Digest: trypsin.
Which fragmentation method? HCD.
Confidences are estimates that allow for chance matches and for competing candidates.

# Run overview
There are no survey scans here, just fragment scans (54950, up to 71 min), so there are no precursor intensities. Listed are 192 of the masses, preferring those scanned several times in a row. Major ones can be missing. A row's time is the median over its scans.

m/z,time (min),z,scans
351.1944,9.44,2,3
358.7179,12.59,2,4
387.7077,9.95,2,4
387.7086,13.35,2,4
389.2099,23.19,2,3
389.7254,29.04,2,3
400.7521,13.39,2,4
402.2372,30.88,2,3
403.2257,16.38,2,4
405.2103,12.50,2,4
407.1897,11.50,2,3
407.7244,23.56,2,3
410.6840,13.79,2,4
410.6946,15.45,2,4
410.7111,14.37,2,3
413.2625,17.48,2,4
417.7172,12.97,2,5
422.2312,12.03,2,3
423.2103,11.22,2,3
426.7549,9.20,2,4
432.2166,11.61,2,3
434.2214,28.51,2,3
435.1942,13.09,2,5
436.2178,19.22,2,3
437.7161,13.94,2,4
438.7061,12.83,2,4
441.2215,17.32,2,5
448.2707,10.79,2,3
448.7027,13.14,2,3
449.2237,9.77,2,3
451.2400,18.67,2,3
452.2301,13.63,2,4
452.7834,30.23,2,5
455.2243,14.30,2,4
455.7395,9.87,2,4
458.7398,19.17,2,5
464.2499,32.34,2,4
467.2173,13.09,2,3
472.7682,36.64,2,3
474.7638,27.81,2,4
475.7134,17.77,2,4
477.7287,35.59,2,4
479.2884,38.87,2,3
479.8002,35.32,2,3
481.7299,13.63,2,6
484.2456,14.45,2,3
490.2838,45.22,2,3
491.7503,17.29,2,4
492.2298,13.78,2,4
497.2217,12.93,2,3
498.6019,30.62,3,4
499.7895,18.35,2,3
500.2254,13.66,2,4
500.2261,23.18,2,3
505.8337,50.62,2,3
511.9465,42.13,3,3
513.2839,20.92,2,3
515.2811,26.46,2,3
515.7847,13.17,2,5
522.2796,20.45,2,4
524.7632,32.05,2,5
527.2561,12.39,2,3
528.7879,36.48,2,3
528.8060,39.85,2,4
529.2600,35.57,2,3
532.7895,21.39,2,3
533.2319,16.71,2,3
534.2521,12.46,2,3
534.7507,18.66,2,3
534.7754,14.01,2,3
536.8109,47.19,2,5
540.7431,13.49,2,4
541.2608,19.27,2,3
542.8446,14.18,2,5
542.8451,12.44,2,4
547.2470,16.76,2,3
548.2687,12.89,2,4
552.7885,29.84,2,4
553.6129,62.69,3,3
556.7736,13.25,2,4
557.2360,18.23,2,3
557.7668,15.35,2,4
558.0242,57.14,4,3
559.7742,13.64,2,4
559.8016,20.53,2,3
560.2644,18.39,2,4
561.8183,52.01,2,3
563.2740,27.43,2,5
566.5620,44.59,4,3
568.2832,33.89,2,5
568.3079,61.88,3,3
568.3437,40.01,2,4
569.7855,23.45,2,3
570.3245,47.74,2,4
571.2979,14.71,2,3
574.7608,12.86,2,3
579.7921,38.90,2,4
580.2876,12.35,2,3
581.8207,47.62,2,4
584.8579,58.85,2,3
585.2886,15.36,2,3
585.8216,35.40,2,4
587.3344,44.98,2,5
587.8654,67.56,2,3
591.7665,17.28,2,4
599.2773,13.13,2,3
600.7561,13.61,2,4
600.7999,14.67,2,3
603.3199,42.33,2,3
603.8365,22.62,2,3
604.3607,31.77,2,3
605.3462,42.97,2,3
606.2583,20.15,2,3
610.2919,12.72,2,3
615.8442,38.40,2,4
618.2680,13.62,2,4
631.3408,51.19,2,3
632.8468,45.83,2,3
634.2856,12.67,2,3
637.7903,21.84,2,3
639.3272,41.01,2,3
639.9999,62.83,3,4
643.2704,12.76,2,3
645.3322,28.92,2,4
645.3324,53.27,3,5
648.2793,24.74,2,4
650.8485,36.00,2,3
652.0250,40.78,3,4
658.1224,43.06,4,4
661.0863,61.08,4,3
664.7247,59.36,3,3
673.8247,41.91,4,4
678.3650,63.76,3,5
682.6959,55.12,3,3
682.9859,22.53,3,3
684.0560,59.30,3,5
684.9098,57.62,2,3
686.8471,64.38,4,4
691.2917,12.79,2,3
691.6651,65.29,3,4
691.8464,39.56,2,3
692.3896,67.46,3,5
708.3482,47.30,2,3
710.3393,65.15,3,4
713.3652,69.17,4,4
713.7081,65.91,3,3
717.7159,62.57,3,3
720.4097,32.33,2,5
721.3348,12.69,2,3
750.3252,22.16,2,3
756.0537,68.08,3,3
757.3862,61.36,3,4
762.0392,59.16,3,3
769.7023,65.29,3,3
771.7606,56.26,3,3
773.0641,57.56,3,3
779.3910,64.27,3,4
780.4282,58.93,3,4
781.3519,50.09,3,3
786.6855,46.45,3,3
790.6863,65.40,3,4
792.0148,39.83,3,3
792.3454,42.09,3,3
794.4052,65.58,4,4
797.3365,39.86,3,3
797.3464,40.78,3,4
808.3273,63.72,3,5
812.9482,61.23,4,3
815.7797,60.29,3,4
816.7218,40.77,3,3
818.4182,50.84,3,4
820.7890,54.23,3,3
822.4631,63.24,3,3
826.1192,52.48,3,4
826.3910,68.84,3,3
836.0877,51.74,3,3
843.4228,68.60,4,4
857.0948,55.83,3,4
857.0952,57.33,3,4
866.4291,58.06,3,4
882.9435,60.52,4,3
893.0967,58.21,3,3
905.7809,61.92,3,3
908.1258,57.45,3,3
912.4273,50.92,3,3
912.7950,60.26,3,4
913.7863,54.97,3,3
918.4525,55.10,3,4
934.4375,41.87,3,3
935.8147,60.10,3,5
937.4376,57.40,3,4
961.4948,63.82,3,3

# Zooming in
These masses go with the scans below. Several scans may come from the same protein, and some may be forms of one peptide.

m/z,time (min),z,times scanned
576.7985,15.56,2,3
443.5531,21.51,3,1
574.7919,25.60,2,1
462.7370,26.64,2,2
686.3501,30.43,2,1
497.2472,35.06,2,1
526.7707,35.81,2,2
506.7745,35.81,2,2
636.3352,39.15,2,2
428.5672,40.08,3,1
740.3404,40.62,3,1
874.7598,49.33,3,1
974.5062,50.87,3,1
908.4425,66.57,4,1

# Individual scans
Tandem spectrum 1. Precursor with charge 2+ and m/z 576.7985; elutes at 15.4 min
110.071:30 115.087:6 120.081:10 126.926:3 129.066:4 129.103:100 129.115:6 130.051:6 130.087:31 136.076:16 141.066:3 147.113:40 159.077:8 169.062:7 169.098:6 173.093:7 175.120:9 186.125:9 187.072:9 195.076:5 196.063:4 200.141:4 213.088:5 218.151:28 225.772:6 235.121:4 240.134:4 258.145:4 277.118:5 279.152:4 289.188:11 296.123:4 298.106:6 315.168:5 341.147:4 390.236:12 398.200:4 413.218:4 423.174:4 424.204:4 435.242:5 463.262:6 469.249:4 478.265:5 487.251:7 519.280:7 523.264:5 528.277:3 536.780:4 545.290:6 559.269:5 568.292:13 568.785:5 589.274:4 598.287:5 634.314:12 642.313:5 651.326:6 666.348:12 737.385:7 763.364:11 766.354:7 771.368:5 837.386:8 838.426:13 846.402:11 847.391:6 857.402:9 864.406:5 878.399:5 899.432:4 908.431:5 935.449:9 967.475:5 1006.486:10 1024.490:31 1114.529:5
Possible peptides:
1. KGETAFETAAK (prob. 0.99)
Labelled peaks:
120.081 → imm. F
129.103 → y1-H2O
130.087 → y1-NH3
147.113 → y1
159.077 → internal GE-CO
169.062 → internal GE-H2O
169.098 → b2-NH3
173.093 → internal TA
186.125 → b2
187.072 → internal GE
200.141 → y2-H2O
218.151 → y2
235.121 → b5-H2O 2+
277.118 → internal FE
289.188 → y3
315.168 → b3
390.236 → y4
398.200 → b4-H2O
487.251 → b5
519.280 → y5
568.292 → precursor-NH3 2+
634.314 → b6
666.348 → y6
737.385 → y7
763.364 → b7
838.426 → y8
846.402 → b8-H2O
847.391 → b8-NH3
864.406 → b8
935.449 → b9
967.475 → y9
1006.486 → b10
1024.490 → y10

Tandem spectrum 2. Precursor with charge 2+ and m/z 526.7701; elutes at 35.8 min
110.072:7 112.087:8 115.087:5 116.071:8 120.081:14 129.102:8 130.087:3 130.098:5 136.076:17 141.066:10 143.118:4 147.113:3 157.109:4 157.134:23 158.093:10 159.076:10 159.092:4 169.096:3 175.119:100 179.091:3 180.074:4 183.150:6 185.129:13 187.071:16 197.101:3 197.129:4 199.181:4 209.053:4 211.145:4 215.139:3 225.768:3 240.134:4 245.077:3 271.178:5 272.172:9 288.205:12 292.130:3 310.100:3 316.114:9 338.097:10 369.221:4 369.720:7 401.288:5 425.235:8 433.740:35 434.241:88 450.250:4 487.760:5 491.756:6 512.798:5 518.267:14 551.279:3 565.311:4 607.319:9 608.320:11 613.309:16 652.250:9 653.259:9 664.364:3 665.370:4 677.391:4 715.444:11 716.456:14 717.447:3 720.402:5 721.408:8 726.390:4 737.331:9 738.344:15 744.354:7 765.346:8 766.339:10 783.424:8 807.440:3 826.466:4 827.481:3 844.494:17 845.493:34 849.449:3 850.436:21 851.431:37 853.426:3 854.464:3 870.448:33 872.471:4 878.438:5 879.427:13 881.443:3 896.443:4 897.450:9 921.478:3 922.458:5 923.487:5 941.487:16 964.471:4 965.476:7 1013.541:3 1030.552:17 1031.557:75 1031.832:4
Possible peptides:
1. ADEISNIIR with a sodium ion in place of a proton (+21.982 Da); the site is not settled (prob. 0.90)
Labelled peaks:
112.087 → imm. R-NH3
157.109 → y1-H2O
158.093 → y1-NH3
175.119 → y1
209.053 → b2
271.178 → y2-NH3
288.205 → y2
310.100 → a3
338.097 → b3
401.288 → y3
518.267 → precursor-NH3 2+
652.250 → b6
715.444 → y6
765.346 → b7
826.466 → y7-H2O
844.494 → y7
850.436 → a8
878.438 → b8
964.471 → y8-NH3

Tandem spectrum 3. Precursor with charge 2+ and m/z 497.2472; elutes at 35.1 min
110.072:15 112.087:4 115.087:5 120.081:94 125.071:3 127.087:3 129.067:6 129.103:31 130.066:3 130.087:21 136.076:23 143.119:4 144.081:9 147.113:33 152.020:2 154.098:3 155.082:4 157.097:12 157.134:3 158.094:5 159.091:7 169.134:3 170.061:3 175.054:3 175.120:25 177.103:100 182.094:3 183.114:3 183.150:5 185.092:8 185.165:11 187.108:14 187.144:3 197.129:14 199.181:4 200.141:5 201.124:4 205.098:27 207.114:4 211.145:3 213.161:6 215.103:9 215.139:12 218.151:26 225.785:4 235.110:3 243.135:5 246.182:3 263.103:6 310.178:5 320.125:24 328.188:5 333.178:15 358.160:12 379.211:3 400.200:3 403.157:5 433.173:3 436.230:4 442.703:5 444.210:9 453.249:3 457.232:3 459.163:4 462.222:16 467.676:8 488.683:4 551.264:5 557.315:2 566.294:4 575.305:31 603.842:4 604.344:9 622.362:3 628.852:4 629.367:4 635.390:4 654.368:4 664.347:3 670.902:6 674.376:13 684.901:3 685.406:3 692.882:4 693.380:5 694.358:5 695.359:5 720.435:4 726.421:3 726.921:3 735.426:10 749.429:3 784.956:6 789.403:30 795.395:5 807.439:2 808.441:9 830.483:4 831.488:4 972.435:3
Possible peptides:
1. GFDVIEDAK (prob. 0.99)
Labelled peaks:
120.081 → imm. F
129.103 → y1-H2O
130.087 → y1-NH3
147.113 → y1
177.103 → a2
185.165 → internal VI-CO
187.108 → internal DV-CO
200.141 → y2-H2O
201.124 → y2-NH3
205.098 → b2
213.161 → internal VI
215.103 → internal DV
215.139 → internal IE-CO
218.151 → y2
235.110 → internal FD-CO
243.135 → internal IE
263.103 → internal FD
320.125 → b3
328.188 → internal DVI
333.178 → y3
358.160 → internal IED
444.210 → y4-H2O
457.232 → internal DVIE
462.222 → y4
575.305 → y5
674.376 → y6
789.403 → y7

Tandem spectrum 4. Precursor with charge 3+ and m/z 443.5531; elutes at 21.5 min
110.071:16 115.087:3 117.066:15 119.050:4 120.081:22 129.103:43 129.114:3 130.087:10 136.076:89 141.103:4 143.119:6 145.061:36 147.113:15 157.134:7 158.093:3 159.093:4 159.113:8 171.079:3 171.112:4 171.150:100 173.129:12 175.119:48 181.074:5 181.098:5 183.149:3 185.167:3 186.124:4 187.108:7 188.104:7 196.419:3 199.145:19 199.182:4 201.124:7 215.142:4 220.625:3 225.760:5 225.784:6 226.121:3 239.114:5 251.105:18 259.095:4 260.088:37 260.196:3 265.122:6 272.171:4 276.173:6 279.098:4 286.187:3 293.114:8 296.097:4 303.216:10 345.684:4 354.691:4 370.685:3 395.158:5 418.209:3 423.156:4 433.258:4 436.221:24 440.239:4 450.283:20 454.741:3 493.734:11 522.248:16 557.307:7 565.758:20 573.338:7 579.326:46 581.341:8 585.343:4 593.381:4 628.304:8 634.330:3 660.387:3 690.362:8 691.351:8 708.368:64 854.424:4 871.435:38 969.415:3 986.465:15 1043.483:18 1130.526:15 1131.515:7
Possible peptides:
1. VVSGDYEEFKR (prob. 0.99)
Labelled peaks:
117.066 → internal SG-CO
120.081 → imm. F
129.114 → imm. R
136.076 → imm. Y
145.061 → internal SG
158.093 → y1-NH3
159.113 → internal VS-CO
171.150 → a2
175.119 → y1
187.108 → internal VS
199.145 → b2
251.105 → internal DY-CO
259.095 → internal EE
260.088 → internal SGD
265.122 → internal YE-CO
276.173 → internal FK
279.098 → internal DY
286.187 → y2-NH3
293.114 → internal YE
303.216 → y2
345.684 → y5-H2O 2+
354.691 → y5 2+
423.156 → internal SGDY
433.258 → y3-NH3
436.221 → y6 2+
450.283 → y3
493.734 → y7 2+
522.248 → y8 2+
565.758 → y9 2+
579.326 → y4
690.362 → y5-H2O
691.351 → y5-NH3
708.368 → y5
871.435 → y6
986.465 → y7
1043.483 → y8
1130.526 → y9

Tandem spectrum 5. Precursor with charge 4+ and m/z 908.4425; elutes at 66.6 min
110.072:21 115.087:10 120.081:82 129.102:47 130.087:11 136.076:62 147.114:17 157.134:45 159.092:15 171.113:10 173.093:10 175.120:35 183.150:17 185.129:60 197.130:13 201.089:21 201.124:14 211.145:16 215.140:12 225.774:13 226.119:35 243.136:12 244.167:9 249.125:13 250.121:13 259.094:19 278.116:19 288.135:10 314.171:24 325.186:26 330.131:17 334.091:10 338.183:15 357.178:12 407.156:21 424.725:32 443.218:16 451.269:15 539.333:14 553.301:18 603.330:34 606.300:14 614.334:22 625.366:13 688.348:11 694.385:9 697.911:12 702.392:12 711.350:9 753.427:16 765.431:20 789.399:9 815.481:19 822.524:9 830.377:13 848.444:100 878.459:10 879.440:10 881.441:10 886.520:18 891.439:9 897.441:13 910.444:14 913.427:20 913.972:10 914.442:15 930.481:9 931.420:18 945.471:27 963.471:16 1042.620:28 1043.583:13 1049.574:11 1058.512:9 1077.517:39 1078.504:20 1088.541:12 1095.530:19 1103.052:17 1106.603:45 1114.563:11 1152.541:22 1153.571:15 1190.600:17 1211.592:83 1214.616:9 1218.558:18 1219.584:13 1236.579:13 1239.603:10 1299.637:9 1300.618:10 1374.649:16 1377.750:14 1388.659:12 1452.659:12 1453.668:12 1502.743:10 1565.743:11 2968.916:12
Possible peptides:
1. LAEEFGPTWAM[+15.9949]EHIIPQVLDM[+15.9949]INDPHYLYR (prob. 0.98)
Labelled peaks:
110.072 → imm. H
120.081 → imm. F
136.076 → imm. Y
157.134 → a2
159.092 → imm. W
175.120 → y1
185.129 → b2
314.171 → b3
325.186 → internal PQV
330.131 → internal AEE
338.183 → y2
424.725 → y6 2+
443.218 → b4
451.269 → y3
553.301 → internal PQVLD
614.334 → y4
848.444 → y6
945.471 → y15 2+
963.471 → y7
1077.517 → y8
1190.600 → y9
1388.659 → y11-CH4SO
1452.659 → y11
1453.668 → y11 M+1
1565.743 → y12

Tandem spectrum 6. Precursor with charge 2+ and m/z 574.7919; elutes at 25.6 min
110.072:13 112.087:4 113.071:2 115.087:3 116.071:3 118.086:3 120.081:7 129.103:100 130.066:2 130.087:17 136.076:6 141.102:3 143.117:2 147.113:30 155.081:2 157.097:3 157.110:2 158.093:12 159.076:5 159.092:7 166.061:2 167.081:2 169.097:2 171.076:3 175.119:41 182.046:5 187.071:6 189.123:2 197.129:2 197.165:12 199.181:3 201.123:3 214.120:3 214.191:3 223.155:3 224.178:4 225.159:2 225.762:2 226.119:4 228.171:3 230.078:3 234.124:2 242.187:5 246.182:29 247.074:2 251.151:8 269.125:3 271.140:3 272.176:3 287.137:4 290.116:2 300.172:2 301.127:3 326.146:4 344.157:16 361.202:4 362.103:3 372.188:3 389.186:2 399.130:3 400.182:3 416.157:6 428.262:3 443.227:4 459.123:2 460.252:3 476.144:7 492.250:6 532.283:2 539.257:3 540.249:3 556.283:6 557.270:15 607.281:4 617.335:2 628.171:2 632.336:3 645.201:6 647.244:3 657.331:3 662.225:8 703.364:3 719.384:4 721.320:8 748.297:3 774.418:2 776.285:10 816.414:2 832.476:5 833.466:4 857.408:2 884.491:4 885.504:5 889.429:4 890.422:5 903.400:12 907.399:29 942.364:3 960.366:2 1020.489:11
Possible peptides:
1. KIWNDMDVK (prob. 0.99)
Labelled peaks:
129.103 → y1-H2O
130.087 → y1-NH3
147.113 → y1
159.092 → imm. W
214.191 → a2
224.178 → b2-H2O
225.159 → b2-NH3
228.171 → y2-H2O
242.187 → b2
246.182 → y2
361.202 → y3
362.103 → internal DMD
416.157 → internal WND
428.262 → b3
476.144 → internal NDMD
492.250 → y4
607.281 → y5
657.331 → b5
721.320 → y6
903.400 → b7
907.399 → y7
1020.489 → y8

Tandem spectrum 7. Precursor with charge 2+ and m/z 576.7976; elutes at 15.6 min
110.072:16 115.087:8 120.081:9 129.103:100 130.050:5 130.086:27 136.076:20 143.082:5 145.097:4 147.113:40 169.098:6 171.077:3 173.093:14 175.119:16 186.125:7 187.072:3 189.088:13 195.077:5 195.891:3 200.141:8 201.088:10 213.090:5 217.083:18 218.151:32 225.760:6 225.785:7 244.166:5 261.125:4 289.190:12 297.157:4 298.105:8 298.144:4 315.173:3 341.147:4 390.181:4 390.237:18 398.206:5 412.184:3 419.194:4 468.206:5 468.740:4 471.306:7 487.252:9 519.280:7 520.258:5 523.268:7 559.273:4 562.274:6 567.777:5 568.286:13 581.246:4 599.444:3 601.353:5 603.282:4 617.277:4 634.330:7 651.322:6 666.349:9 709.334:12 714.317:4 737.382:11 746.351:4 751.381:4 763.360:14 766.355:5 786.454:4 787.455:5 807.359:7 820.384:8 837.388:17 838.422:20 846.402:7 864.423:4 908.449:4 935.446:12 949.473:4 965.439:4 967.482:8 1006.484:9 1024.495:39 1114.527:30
Same precursor as scan 1 and at about the same time. Recurring here: scan 1's y3, y4, y5, y6, y7, y8, y9 and y10.
Possible peptides:
1. KGETAFETAAK (prob. 0.99)
Labelled peaks:
115.087 → internal AA-CO
120.081 → imm. F
129.103 → y1-H2O
130.086 → y1-NH3
143.082 → internal AA
145.097 → internal TA-CO
147.113 → y1
169.098 → b2-NH3
173.093 → internal TA
186.125 → b2
187.072 → internal GE
200.141 → y2-H2O
218.151 → y2
289.190 → y3
297.157 → b3-H2O
298.144 → b3-NH3
390.237 → y4
398.206 → b4-H2O
487.252 → b5
519.280 → y5
568.286 → precursor-NH3 2+
634.330 → b6
666.349 → y6
737.382 → y7
763.360 → b7
838.422 → y8
846.402 → b8-H2O
864.423 → b8
935.446 → b9
949.473 → y9-H2O
967.482 → y9
1006.484 → b10
1024.495 → y10

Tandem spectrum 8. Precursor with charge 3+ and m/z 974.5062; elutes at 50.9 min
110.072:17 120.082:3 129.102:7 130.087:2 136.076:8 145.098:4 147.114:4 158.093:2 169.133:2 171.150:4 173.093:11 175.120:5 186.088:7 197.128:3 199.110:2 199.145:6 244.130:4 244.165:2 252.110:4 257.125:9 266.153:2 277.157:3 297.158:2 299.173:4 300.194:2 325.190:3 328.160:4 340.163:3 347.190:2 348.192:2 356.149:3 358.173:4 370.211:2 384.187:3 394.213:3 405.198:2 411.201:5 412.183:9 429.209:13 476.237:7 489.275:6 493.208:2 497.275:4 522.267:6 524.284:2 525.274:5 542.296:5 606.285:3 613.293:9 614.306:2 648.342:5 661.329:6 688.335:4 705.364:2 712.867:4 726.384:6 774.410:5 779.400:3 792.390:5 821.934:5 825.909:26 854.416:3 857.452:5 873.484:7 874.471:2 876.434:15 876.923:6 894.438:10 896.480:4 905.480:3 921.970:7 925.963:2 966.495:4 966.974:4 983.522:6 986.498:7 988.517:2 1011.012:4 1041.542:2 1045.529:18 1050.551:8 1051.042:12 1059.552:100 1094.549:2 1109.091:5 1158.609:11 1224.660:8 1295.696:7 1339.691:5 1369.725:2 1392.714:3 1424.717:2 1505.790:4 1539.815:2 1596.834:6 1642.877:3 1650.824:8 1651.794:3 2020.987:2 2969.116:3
Possible peptides:
1. TAANAIYVPPAQQGSIDLQSGILHAEEK (prob. 0.99)
Labelled peaks:
110.072 → imm. H
129.102 → y1-H2O
130.087 → y1-NH3
136.076 → imm. Y
145.098 → a2
147.114 → y1
158.093 → internal AN-CO
169.133 → internal VP-CO
173.093 → b2
186.088 → internal AN
197.128 → internal VP
244.130 → b3
257.125 → internal QQ
266.153 → internal PPA
277.157 → internal IY
297.158 → internal PAQ
299.173 → internal NAI
340.163 → b4-H2O
348.192 → internal AIY
358.173 → b4
370.211 → internal ANAI
394.213 → internal PPAQ
405.198 → y3
411.201 → b5-H2O
412.183 → b5-NH3
429.209 → b5
476.237 → y4
522.267 → internal PPAQQ
524.284 → b6-H2O
525.274 → b6-NH3
542.296 → b6
613.293 → y5
688.335 → b7-NH3
705.364 → b7
726.384 → y6
896.480 → y8
966.495 → y9-NH3
983.522 → y9
1011.012 → y19 2+
1050.551 → y20-H2O 2+
1051.042 → y20-NH3 2+
1059.552 → y20 2+
1094.549 → y10-NH3
1109.091 → y21 2+
1224.660 → y11
1339.691 → y12
1539.815 → y14
1596.834 → y15

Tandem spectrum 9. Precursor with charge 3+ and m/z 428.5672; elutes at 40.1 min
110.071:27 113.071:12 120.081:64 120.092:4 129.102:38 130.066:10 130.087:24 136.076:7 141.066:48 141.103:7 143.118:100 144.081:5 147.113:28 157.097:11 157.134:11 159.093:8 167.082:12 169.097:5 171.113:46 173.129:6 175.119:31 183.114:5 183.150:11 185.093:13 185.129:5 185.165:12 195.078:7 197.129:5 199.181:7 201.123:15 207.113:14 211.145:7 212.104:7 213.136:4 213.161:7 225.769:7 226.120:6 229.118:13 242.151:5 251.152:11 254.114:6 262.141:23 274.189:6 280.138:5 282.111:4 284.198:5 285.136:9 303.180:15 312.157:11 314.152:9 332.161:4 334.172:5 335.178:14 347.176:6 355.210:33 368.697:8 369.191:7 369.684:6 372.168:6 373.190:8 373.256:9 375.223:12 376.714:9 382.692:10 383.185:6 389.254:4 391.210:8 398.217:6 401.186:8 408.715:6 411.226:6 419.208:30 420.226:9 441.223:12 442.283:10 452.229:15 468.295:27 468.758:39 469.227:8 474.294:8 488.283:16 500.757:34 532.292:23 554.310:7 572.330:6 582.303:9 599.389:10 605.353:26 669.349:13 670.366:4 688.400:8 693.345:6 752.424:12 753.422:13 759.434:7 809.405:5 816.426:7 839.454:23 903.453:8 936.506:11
Possible peptides:
1. AVIPSFHLPM[+15.9949]R (prob. 0.95)
Labelled peaks:
110.071 → imm. H
120.081 → imm. F
143.118 → a2
171.113 → b2
175.119 → y1
284.198 → b3
303.180 → y5-CH4SO 2+
314.152 → internal PSF-H2O
332.161 → internal PSF
334.172 → y8 3+
335.178 → y5 2+
355.210 → y3-CH4SO
372.168 → internal SFH
376.714 → b7 2+
398.217 → internal FHL
408.715 → y6 2+
419.208 → y3
452.229 → y7 2+
468.295 → y4-CH4SO
468.758 → y8-CH4SO 2+
500.757 → y8 2+
532.292 → y4
582.303 → internal PSFHL
605.353 → y5-CH4SO
669.349 → y5
752.424 → y6-CH4SO
816.426 → y6
839.454 → y7-CH4SO
903.453 → y7
936.506 → y8-CH4SO

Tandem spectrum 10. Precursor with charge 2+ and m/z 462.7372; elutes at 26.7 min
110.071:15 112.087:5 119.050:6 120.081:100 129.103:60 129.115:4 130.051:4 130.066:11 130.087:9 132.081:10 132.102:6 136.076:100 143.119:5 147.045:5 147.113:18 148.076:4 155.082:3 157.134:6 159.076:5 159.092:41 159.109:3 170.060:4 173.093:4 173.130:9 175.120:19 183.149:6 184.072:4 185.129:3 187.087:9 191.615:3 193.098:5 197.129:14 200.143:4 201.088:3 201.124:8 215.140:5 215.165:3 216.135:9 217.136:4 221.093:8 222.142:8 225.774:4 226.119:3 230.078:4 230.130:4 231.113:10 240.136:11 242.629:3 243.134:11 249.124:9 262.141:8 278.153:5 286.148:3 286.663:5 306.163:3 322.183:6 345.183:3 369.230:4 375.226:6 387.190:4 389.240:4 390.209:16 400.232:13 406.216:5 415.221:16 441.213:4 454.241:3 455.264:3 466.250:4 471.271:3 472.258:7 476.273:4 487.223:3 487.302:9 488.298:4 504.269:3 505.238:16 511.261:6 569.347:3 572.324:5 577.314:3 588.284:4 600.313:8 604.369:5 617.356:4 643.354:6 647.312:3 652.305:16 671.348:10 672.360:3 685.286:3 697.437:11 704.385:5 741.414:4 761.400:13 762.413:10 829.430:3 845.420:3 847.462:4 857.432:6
Possible peptides:
1. YGSLELDK (prob. 0.99)
Labelled peaks:
129.103 → y1-H2O
130.087 → y1-NH3
136.076 → imm. Y
147.113 → y1
193.098 → a2
221.093 → b2
262.141 → y2
375.226 → y3
387.190 → internal GSLE
504.269 → y4
617.356 → y5
704.385 → y6
761.400 → y7

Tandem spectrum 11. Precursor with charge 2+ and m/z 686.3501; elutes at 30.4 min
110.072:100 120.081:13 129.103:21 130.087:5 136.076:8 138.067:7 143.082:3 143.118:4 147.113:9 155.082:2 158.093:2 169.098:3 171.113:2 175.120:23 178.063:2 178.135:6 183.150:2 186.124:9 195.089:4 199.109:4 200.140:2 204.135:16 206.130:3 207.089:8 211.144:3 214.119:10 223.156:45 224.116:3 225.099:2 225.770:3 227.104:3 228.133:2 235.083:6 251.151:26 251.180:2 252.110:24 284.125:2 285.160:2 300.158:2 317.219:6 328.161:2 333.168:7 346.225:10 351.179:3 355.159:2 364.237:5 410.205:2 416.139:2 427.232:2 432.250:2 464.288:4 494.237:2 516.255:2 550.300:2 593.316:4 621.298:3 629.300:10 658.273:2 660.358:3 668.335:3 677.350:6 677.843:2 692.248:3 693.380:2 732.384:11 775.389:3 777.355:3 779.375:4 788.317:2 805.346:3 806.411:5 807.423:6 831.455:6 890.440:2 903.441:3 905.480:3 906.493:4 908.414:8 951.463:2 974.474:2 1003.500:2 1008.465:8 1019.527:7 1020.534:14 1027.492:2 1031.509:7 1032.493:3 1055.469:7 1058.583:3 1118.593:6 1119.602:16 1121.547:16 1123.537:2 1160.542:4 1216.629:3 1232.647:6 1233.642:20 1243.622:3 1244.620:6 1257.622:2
Possible peptides:
1. HIIGENDEFIGK (prob. 0.99)
Labelled peaks:
110.072 → imm. H
120.081 → imm. F
129.103 → y1-H2O
130.087 → y1-NH3
143.118 → internal IG-CO
147.113 → y1
171.113 → internal IG
186.124 → y2-H2O
204.135 → y2
223.156 → a2
251.151 → b2
300.158 → internal IGE
317.219 → y3
346.225 → b3-H2O
364.237 → b3
416.139 → internal GEND
464.288 → y4
550.300 → b5
677.350 → precursor-H2O 2+
677.843 → precursor-NH3 2+
779.375 → b7
908.414 → b8
1008.465 → y9
1121.547 → y10
1216.629 → y11-H2O

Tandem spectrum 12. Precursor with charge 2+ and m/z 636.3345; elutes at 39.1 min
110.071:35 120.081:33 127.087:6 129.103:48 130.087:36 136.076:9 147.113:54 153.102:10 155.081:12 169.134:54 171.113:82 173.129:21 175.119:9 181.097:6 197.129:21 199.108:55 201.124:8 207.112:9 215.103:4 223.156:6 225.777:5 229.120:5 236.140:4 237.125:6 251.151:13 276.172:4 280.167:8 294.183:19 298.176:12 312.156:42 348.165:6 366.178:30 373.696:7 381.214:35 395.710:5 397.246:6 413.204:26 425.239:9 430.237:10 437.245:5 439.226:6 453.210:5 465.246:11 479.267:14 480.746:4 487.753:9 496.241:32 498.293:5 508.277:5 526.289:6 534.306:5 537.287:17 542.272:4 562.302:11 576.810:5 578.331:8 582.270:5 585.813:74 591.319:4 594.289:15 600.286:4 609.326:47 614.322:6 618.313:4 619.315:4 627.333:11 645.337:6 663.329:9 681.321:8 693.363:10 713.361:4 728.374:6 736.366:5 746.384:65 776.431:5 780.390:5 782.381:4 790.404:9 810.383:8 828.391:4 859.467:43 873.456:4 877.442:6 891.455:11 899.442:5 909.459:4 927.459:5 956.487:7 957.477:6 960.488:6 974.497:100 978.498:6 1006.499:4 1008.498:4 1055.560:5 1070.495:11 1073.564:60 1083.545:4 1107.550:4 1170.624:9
Possible peptides:
1. TPVDLHLDSFK (prob. 0.99)
Labelled peaks:
110.071 → imm. H
120.081 → imm. F
129.103 → y1-H2O
130.087 → y1-NH3
147.113 → y1
169.134 → internal PV-CO
171.113 → a2
181.097 → b2-H2O
197.129 → internal PV
199.108 → b2
201.124 → internal DL-CO
215.103 → internal VD
223.156 → internal LH-CO
229.120 → internal DL
251.151 → internal LH
276.172 → y2-H2O
280.167 → b3-H2O
294.183 → y2
298.176 → b3
312.156 → internal PVD
366.178 → internal DLH
373.696 → y6 2+
381.214 → y3
413.204 → b4
425.239 → internal PVDL
430.237 → y7 2+
453.210 → internal HLDS
465.246 → internal VDLH
480.746 → b9-H2O 2+
487.753 → y8 2+
496.241 → y4
498.293 → a5
508.277 → b5-H2O
526.289 → b5
537.287 → y9 2+
562.302 → internal PVDLH
576.810 → y10-H2O 2+
585.813 → y10 2+
591.319 → y5-H2O
609.326 → y5
627.333 → precursor-H2O 2+
645.337 → b6-H2O
728.374 → y6-H2O
746.384 → y6
776.431 → b7
859.467 → y7
873.456 → b8-H2O
891.455 → b8
956.487 → y8-H2O
957.477 → y8-NH3
960.488 → b9-H2O
974.497 → y8
978.498 → b9
1055.560 → y9-H2O
1073.564 → y9
1107.550 → b10-H2O
1170.624 → y10

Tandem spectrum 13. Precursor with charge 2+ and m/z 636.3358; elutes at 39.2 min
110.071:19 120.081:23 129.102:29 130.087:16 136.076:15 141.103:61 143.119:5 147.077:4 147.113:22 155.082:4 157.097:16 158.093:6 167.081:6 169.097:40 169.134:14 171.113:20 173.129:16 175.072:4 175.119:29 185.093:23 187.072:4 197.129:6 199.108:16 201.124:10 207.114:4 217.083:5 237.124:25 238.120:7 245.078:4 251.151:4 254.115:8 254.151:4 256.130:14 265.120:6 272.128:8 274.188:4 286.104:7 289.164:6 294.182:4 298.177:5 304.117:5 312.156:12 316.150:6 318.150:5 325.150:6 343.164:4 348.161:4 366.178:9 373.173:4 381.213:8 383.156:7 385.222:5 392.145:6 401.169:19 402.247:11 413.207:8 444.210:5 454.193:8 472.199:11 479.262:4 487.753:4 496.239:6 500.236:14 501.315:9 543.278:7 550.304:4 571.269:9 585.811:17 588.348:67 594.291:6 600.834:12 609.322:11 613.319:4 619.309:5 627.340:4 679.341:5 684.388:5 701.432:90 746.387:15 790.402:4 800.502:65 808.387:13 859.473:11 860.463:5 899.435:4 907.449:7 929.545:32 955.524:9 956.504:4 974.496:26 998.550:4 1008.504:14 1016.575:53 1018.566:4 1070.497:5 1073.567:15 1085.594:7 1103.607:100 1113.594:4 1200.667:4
The same precursor as scan 12 and at about the same time. The peaks in common include that scan's y4, y5, y6, y7, y8, y8 2+, y9 and y10 2+.
Possible peptides:
1. TPVDLHLDSFK (prob. 0.99)
Labelled peaks:
110.071 → imm. H
120.081 → imm. F
129.102 → y1-H2O
130.087 → y1-NH3
147.113 → y1
171.113 → a2
199.108 → b2
294.182 → y2
298.177 → b3
381.213 → y3
413.207 → b4
487.753 → y8 2+
496.239 → y4
585.811 → y10 2+
609.322 → y5
627.340 → precursor-H2O 2+
746.387 → y6
859.473 → y7
974.496 → y8
1073.567 → y9

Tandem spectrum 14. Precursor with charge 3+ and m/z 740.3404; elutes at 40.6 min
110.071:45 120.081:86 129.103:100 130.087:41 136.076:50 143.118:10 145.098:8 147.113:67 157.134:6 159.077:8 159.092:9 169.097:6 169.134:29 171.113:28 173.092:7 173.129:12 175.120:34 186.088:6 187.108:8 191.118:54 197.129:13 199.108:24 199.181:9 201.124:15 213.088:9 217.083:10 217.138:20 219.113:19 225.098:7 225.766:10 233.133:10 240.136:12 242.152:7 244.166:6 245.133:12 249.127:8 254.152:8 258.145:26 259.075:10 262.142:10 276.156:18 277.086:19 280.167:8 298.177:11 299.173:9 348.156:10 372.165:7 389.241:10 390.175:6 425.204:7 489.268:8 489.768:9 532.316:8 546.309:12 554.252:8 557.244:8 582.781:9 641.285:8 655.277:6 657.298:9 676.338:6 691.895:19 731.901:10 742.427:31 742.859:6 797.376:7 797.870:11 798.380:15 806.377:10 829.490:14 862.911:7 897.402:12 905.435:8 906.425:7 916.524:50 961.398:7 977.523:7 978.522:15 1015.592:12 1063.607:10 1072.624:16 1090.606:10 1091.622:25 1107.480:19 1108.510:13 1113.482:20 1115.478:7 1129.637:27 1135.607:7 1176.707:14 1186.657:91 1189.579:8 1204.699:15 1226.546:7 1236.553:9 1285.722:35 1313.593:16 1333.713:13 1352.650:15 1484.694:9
Possible peptides:
1. AFEM[+15.9949]IQGISLSENKDDYDK (prob. 0.99)
Labelled peaks:
120.081 → imm. F
129.103 → y1-H2O
130.087 → y1-NH3
136.076 → imm. Y
147.113 → y1
191.118 → a2
219.113 → b2
240.136 → internal GIS-H2O
258.145 → internal GIS
262.142 → y2
299.173 → internal IQG
348.156 → b3
425.204 → y3
557.244 → y9 2+
657.298 → y11 2+
797.376 → y14-H2O 2+
797.870 → y14-NH3 2+
806.377 → y14 2+
862.911 → y15 2+
897.402 → y7
906.425 → b8
1113.482 → y9
1226.546 → y10
1313.593 → y11

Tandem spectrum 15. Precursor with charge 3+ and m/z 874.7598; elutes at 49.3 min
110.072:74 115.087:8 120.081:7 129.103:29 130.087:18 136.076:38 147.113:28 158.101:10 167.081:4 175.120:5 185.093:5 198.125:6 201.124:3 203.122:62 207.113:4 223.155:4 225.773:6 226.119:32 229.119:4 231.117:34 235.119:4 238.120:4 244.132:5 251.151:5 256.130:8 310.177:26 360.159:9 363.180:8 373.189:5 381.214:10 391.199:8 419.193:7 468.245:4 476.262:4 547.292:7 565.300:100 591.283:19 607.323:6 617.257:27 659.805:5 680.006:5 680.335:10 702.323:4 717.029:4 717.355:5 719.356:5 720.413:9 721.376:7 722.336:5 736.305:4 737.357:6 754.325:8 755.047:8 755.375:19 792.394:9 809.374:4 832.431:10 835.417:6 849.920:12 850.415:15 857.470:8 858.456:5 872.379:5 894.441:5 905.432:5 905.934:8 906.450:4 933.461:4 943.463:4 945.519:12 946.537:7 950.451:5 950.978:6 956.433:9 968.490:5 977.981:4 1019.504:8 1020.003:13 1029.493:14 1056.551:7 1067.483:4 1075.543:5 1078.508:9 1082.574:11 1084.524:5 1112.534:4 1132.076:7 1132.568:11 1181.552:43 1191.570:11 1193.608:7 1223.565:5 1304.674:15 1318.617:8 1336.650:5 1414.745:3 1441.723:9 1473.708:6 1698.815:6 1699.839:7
Possible peptides:
1. MVEPQHLDQLLHPQFEN[+0.9840]PSAYK (prob. 0.99)
Labelled peaks:
110.072 → imm. H
120.081 → imm. F
129.103 → y1-H2O
130.087 → y1-NH3
136.076 → imm. Y
147.113 → y1
167.081 → internal PS-H2O
185.093 → internal PS
198.125 → internal PQ-CO
201.124 → internal VE-CO
203.122 → a2
223.155 → internal HL-CO
226.119 → internal PQ
229.119 → internal VE
231.117 → b2
235.119 → internal HP
238.120 → internal PSA-H2O
251.151 → internal HL
256.130 → internal PSA
310.177 → y2
360.159 → b3
363.180 → internal PQH
373.189 → internal PQF
381.214 → y3
419.193 → internal PSAY
468.245 → y4
476.262 → internal PQHL
547.292 → y5-H2O
565.300 → y5
591.283 → y10 2+
617.257 → internal PQFEN[+0.9840]
659.805 → y11 2+
680.335 → y6
721.376 → b12 2+
722.336 → b6
755.047 → y19 3+
755.375 → y19 3+ M+1
809.374 → y7
835.417 → b7
894.441 → y15 2+
950.451 → b8
950.978 → y16 2+
956.433 → y8
1019.504 → y17 2+
1020.003 → y17 2+ M+1
1029.493 → b17 2+
1067.483 → y9-NH3
1078.508 → b9
1112.534 → b19-H2O 2+
1132.076 → y19 2+
1132.568 → y19 2+ M+1
1181.552 → y10
1191.570 → b10
1304.674 → b11
1318.617 → y11
1441.723 → b12

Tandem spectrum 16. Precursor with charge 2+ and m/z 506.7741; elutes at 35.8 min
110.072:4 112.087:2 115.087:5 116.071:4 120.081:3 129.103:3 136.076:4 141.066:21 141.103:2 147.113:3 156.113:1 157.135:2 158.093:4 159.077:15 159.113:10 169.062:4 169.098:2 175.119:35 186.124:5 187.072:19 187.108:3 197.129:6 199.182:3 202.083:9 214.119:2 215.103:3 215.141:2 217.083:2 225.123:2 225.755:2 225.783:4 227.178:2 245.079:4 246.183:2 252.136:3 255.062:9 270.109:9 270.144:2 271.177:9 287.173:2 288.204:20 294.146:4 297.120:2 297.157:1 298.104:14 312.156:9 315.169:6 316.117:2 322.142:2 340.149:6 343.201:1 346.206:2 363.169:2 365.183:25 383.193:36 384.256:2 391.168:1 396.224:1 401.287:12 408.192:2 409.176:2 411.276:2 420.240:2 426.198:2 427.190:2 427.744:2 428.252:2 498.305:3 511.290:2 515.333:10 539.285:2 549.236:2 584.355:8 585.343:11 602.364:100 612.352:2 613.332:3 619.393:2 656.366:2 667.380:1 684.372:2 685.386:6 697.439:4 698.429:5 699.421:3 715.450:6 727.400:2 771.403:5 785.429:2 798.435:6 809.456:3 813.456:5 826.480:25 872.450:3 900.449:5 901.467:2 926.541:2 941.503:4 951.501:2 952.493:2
Relative to scan 2, the neutral mass is about 39.99 Da lighter. Recurring here: that scan's y1, y2, y3 and y6. Moved by the same mass: scan 2's b3 to 298.104.
Possible peptides:
1. ADE[-18.0106]ISNIIR (prob. 0.90)
Labelled peaks:
112.087 → imm. R-NH3
158.093 → y1-NH3
159.077 → a2
169.062 → b2-H2O
175.119 → y1
187.072 → b2
197.129 → internal E[-18.0106]I-CO
199.182 → internal II-CO
202.083 → internal SN
225.123 → internal E[-18.0106]I
227.178 → internal II
270.109 → a3
271.177 → y2-NH3
288.204 → y2
294.146 → internal E[-18.0106]IS-H2O
297.157 → internal ISN-H2O
298.104 → b3
312.156 → internal E[-18.0106]IS
315.169 → internal ISN
322.142 → internal DE[-18.0106]I-H2O
340.149 → internal DE[-18.0106]I
401.287 → y3
426.198 → internal E[-18.0106]ISN
428.252 → internal ISNI
498.305 → y4-NH3
515.333 → y4
584.355 → y5-H2O
585.343 → y5-NH3
602.364 → y5
697.439 → y6-H2O
698.429 → y6-NH3
715.450 → y6
809.456 → y7-NH3
826.480 → y7
941.503 → y8

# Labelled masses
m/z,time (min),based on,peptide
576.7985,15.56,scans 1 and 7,KGETAFETAAK
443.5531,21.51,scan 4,VVSGDYEEFKR
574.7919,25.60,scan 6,KIWNDMDVK
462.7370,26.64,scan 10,YGSLELDK
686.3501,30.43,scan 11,HIIGENDEFIGK
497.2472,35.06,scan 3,GFDVIEDAK
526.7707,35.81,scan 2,ADEISNIIR with a sodium ion in place of a proton (+21.982 Da) (unlocalised)
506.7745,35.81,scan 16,ADE[-18.0106]ISNIIR
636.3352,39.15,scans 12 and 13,TPVDLHLDSFK
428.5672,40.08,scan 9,AVIPSFHLPM[+15.9949]R
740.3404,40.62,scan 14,AFEM[+15.9949]IQGISLSENKDDYDK
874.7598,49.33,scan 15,MVEPQHLDQLLHPQFEN[+0.9840]PSAYK
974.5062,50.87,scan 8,TAANAIYVPPAQQGSIDLQSGILHAEEK
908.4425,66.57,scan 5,LAEEFGPTWAM[+15.9949]EHIIPQVLDM[+15.9949]INDPHYLYR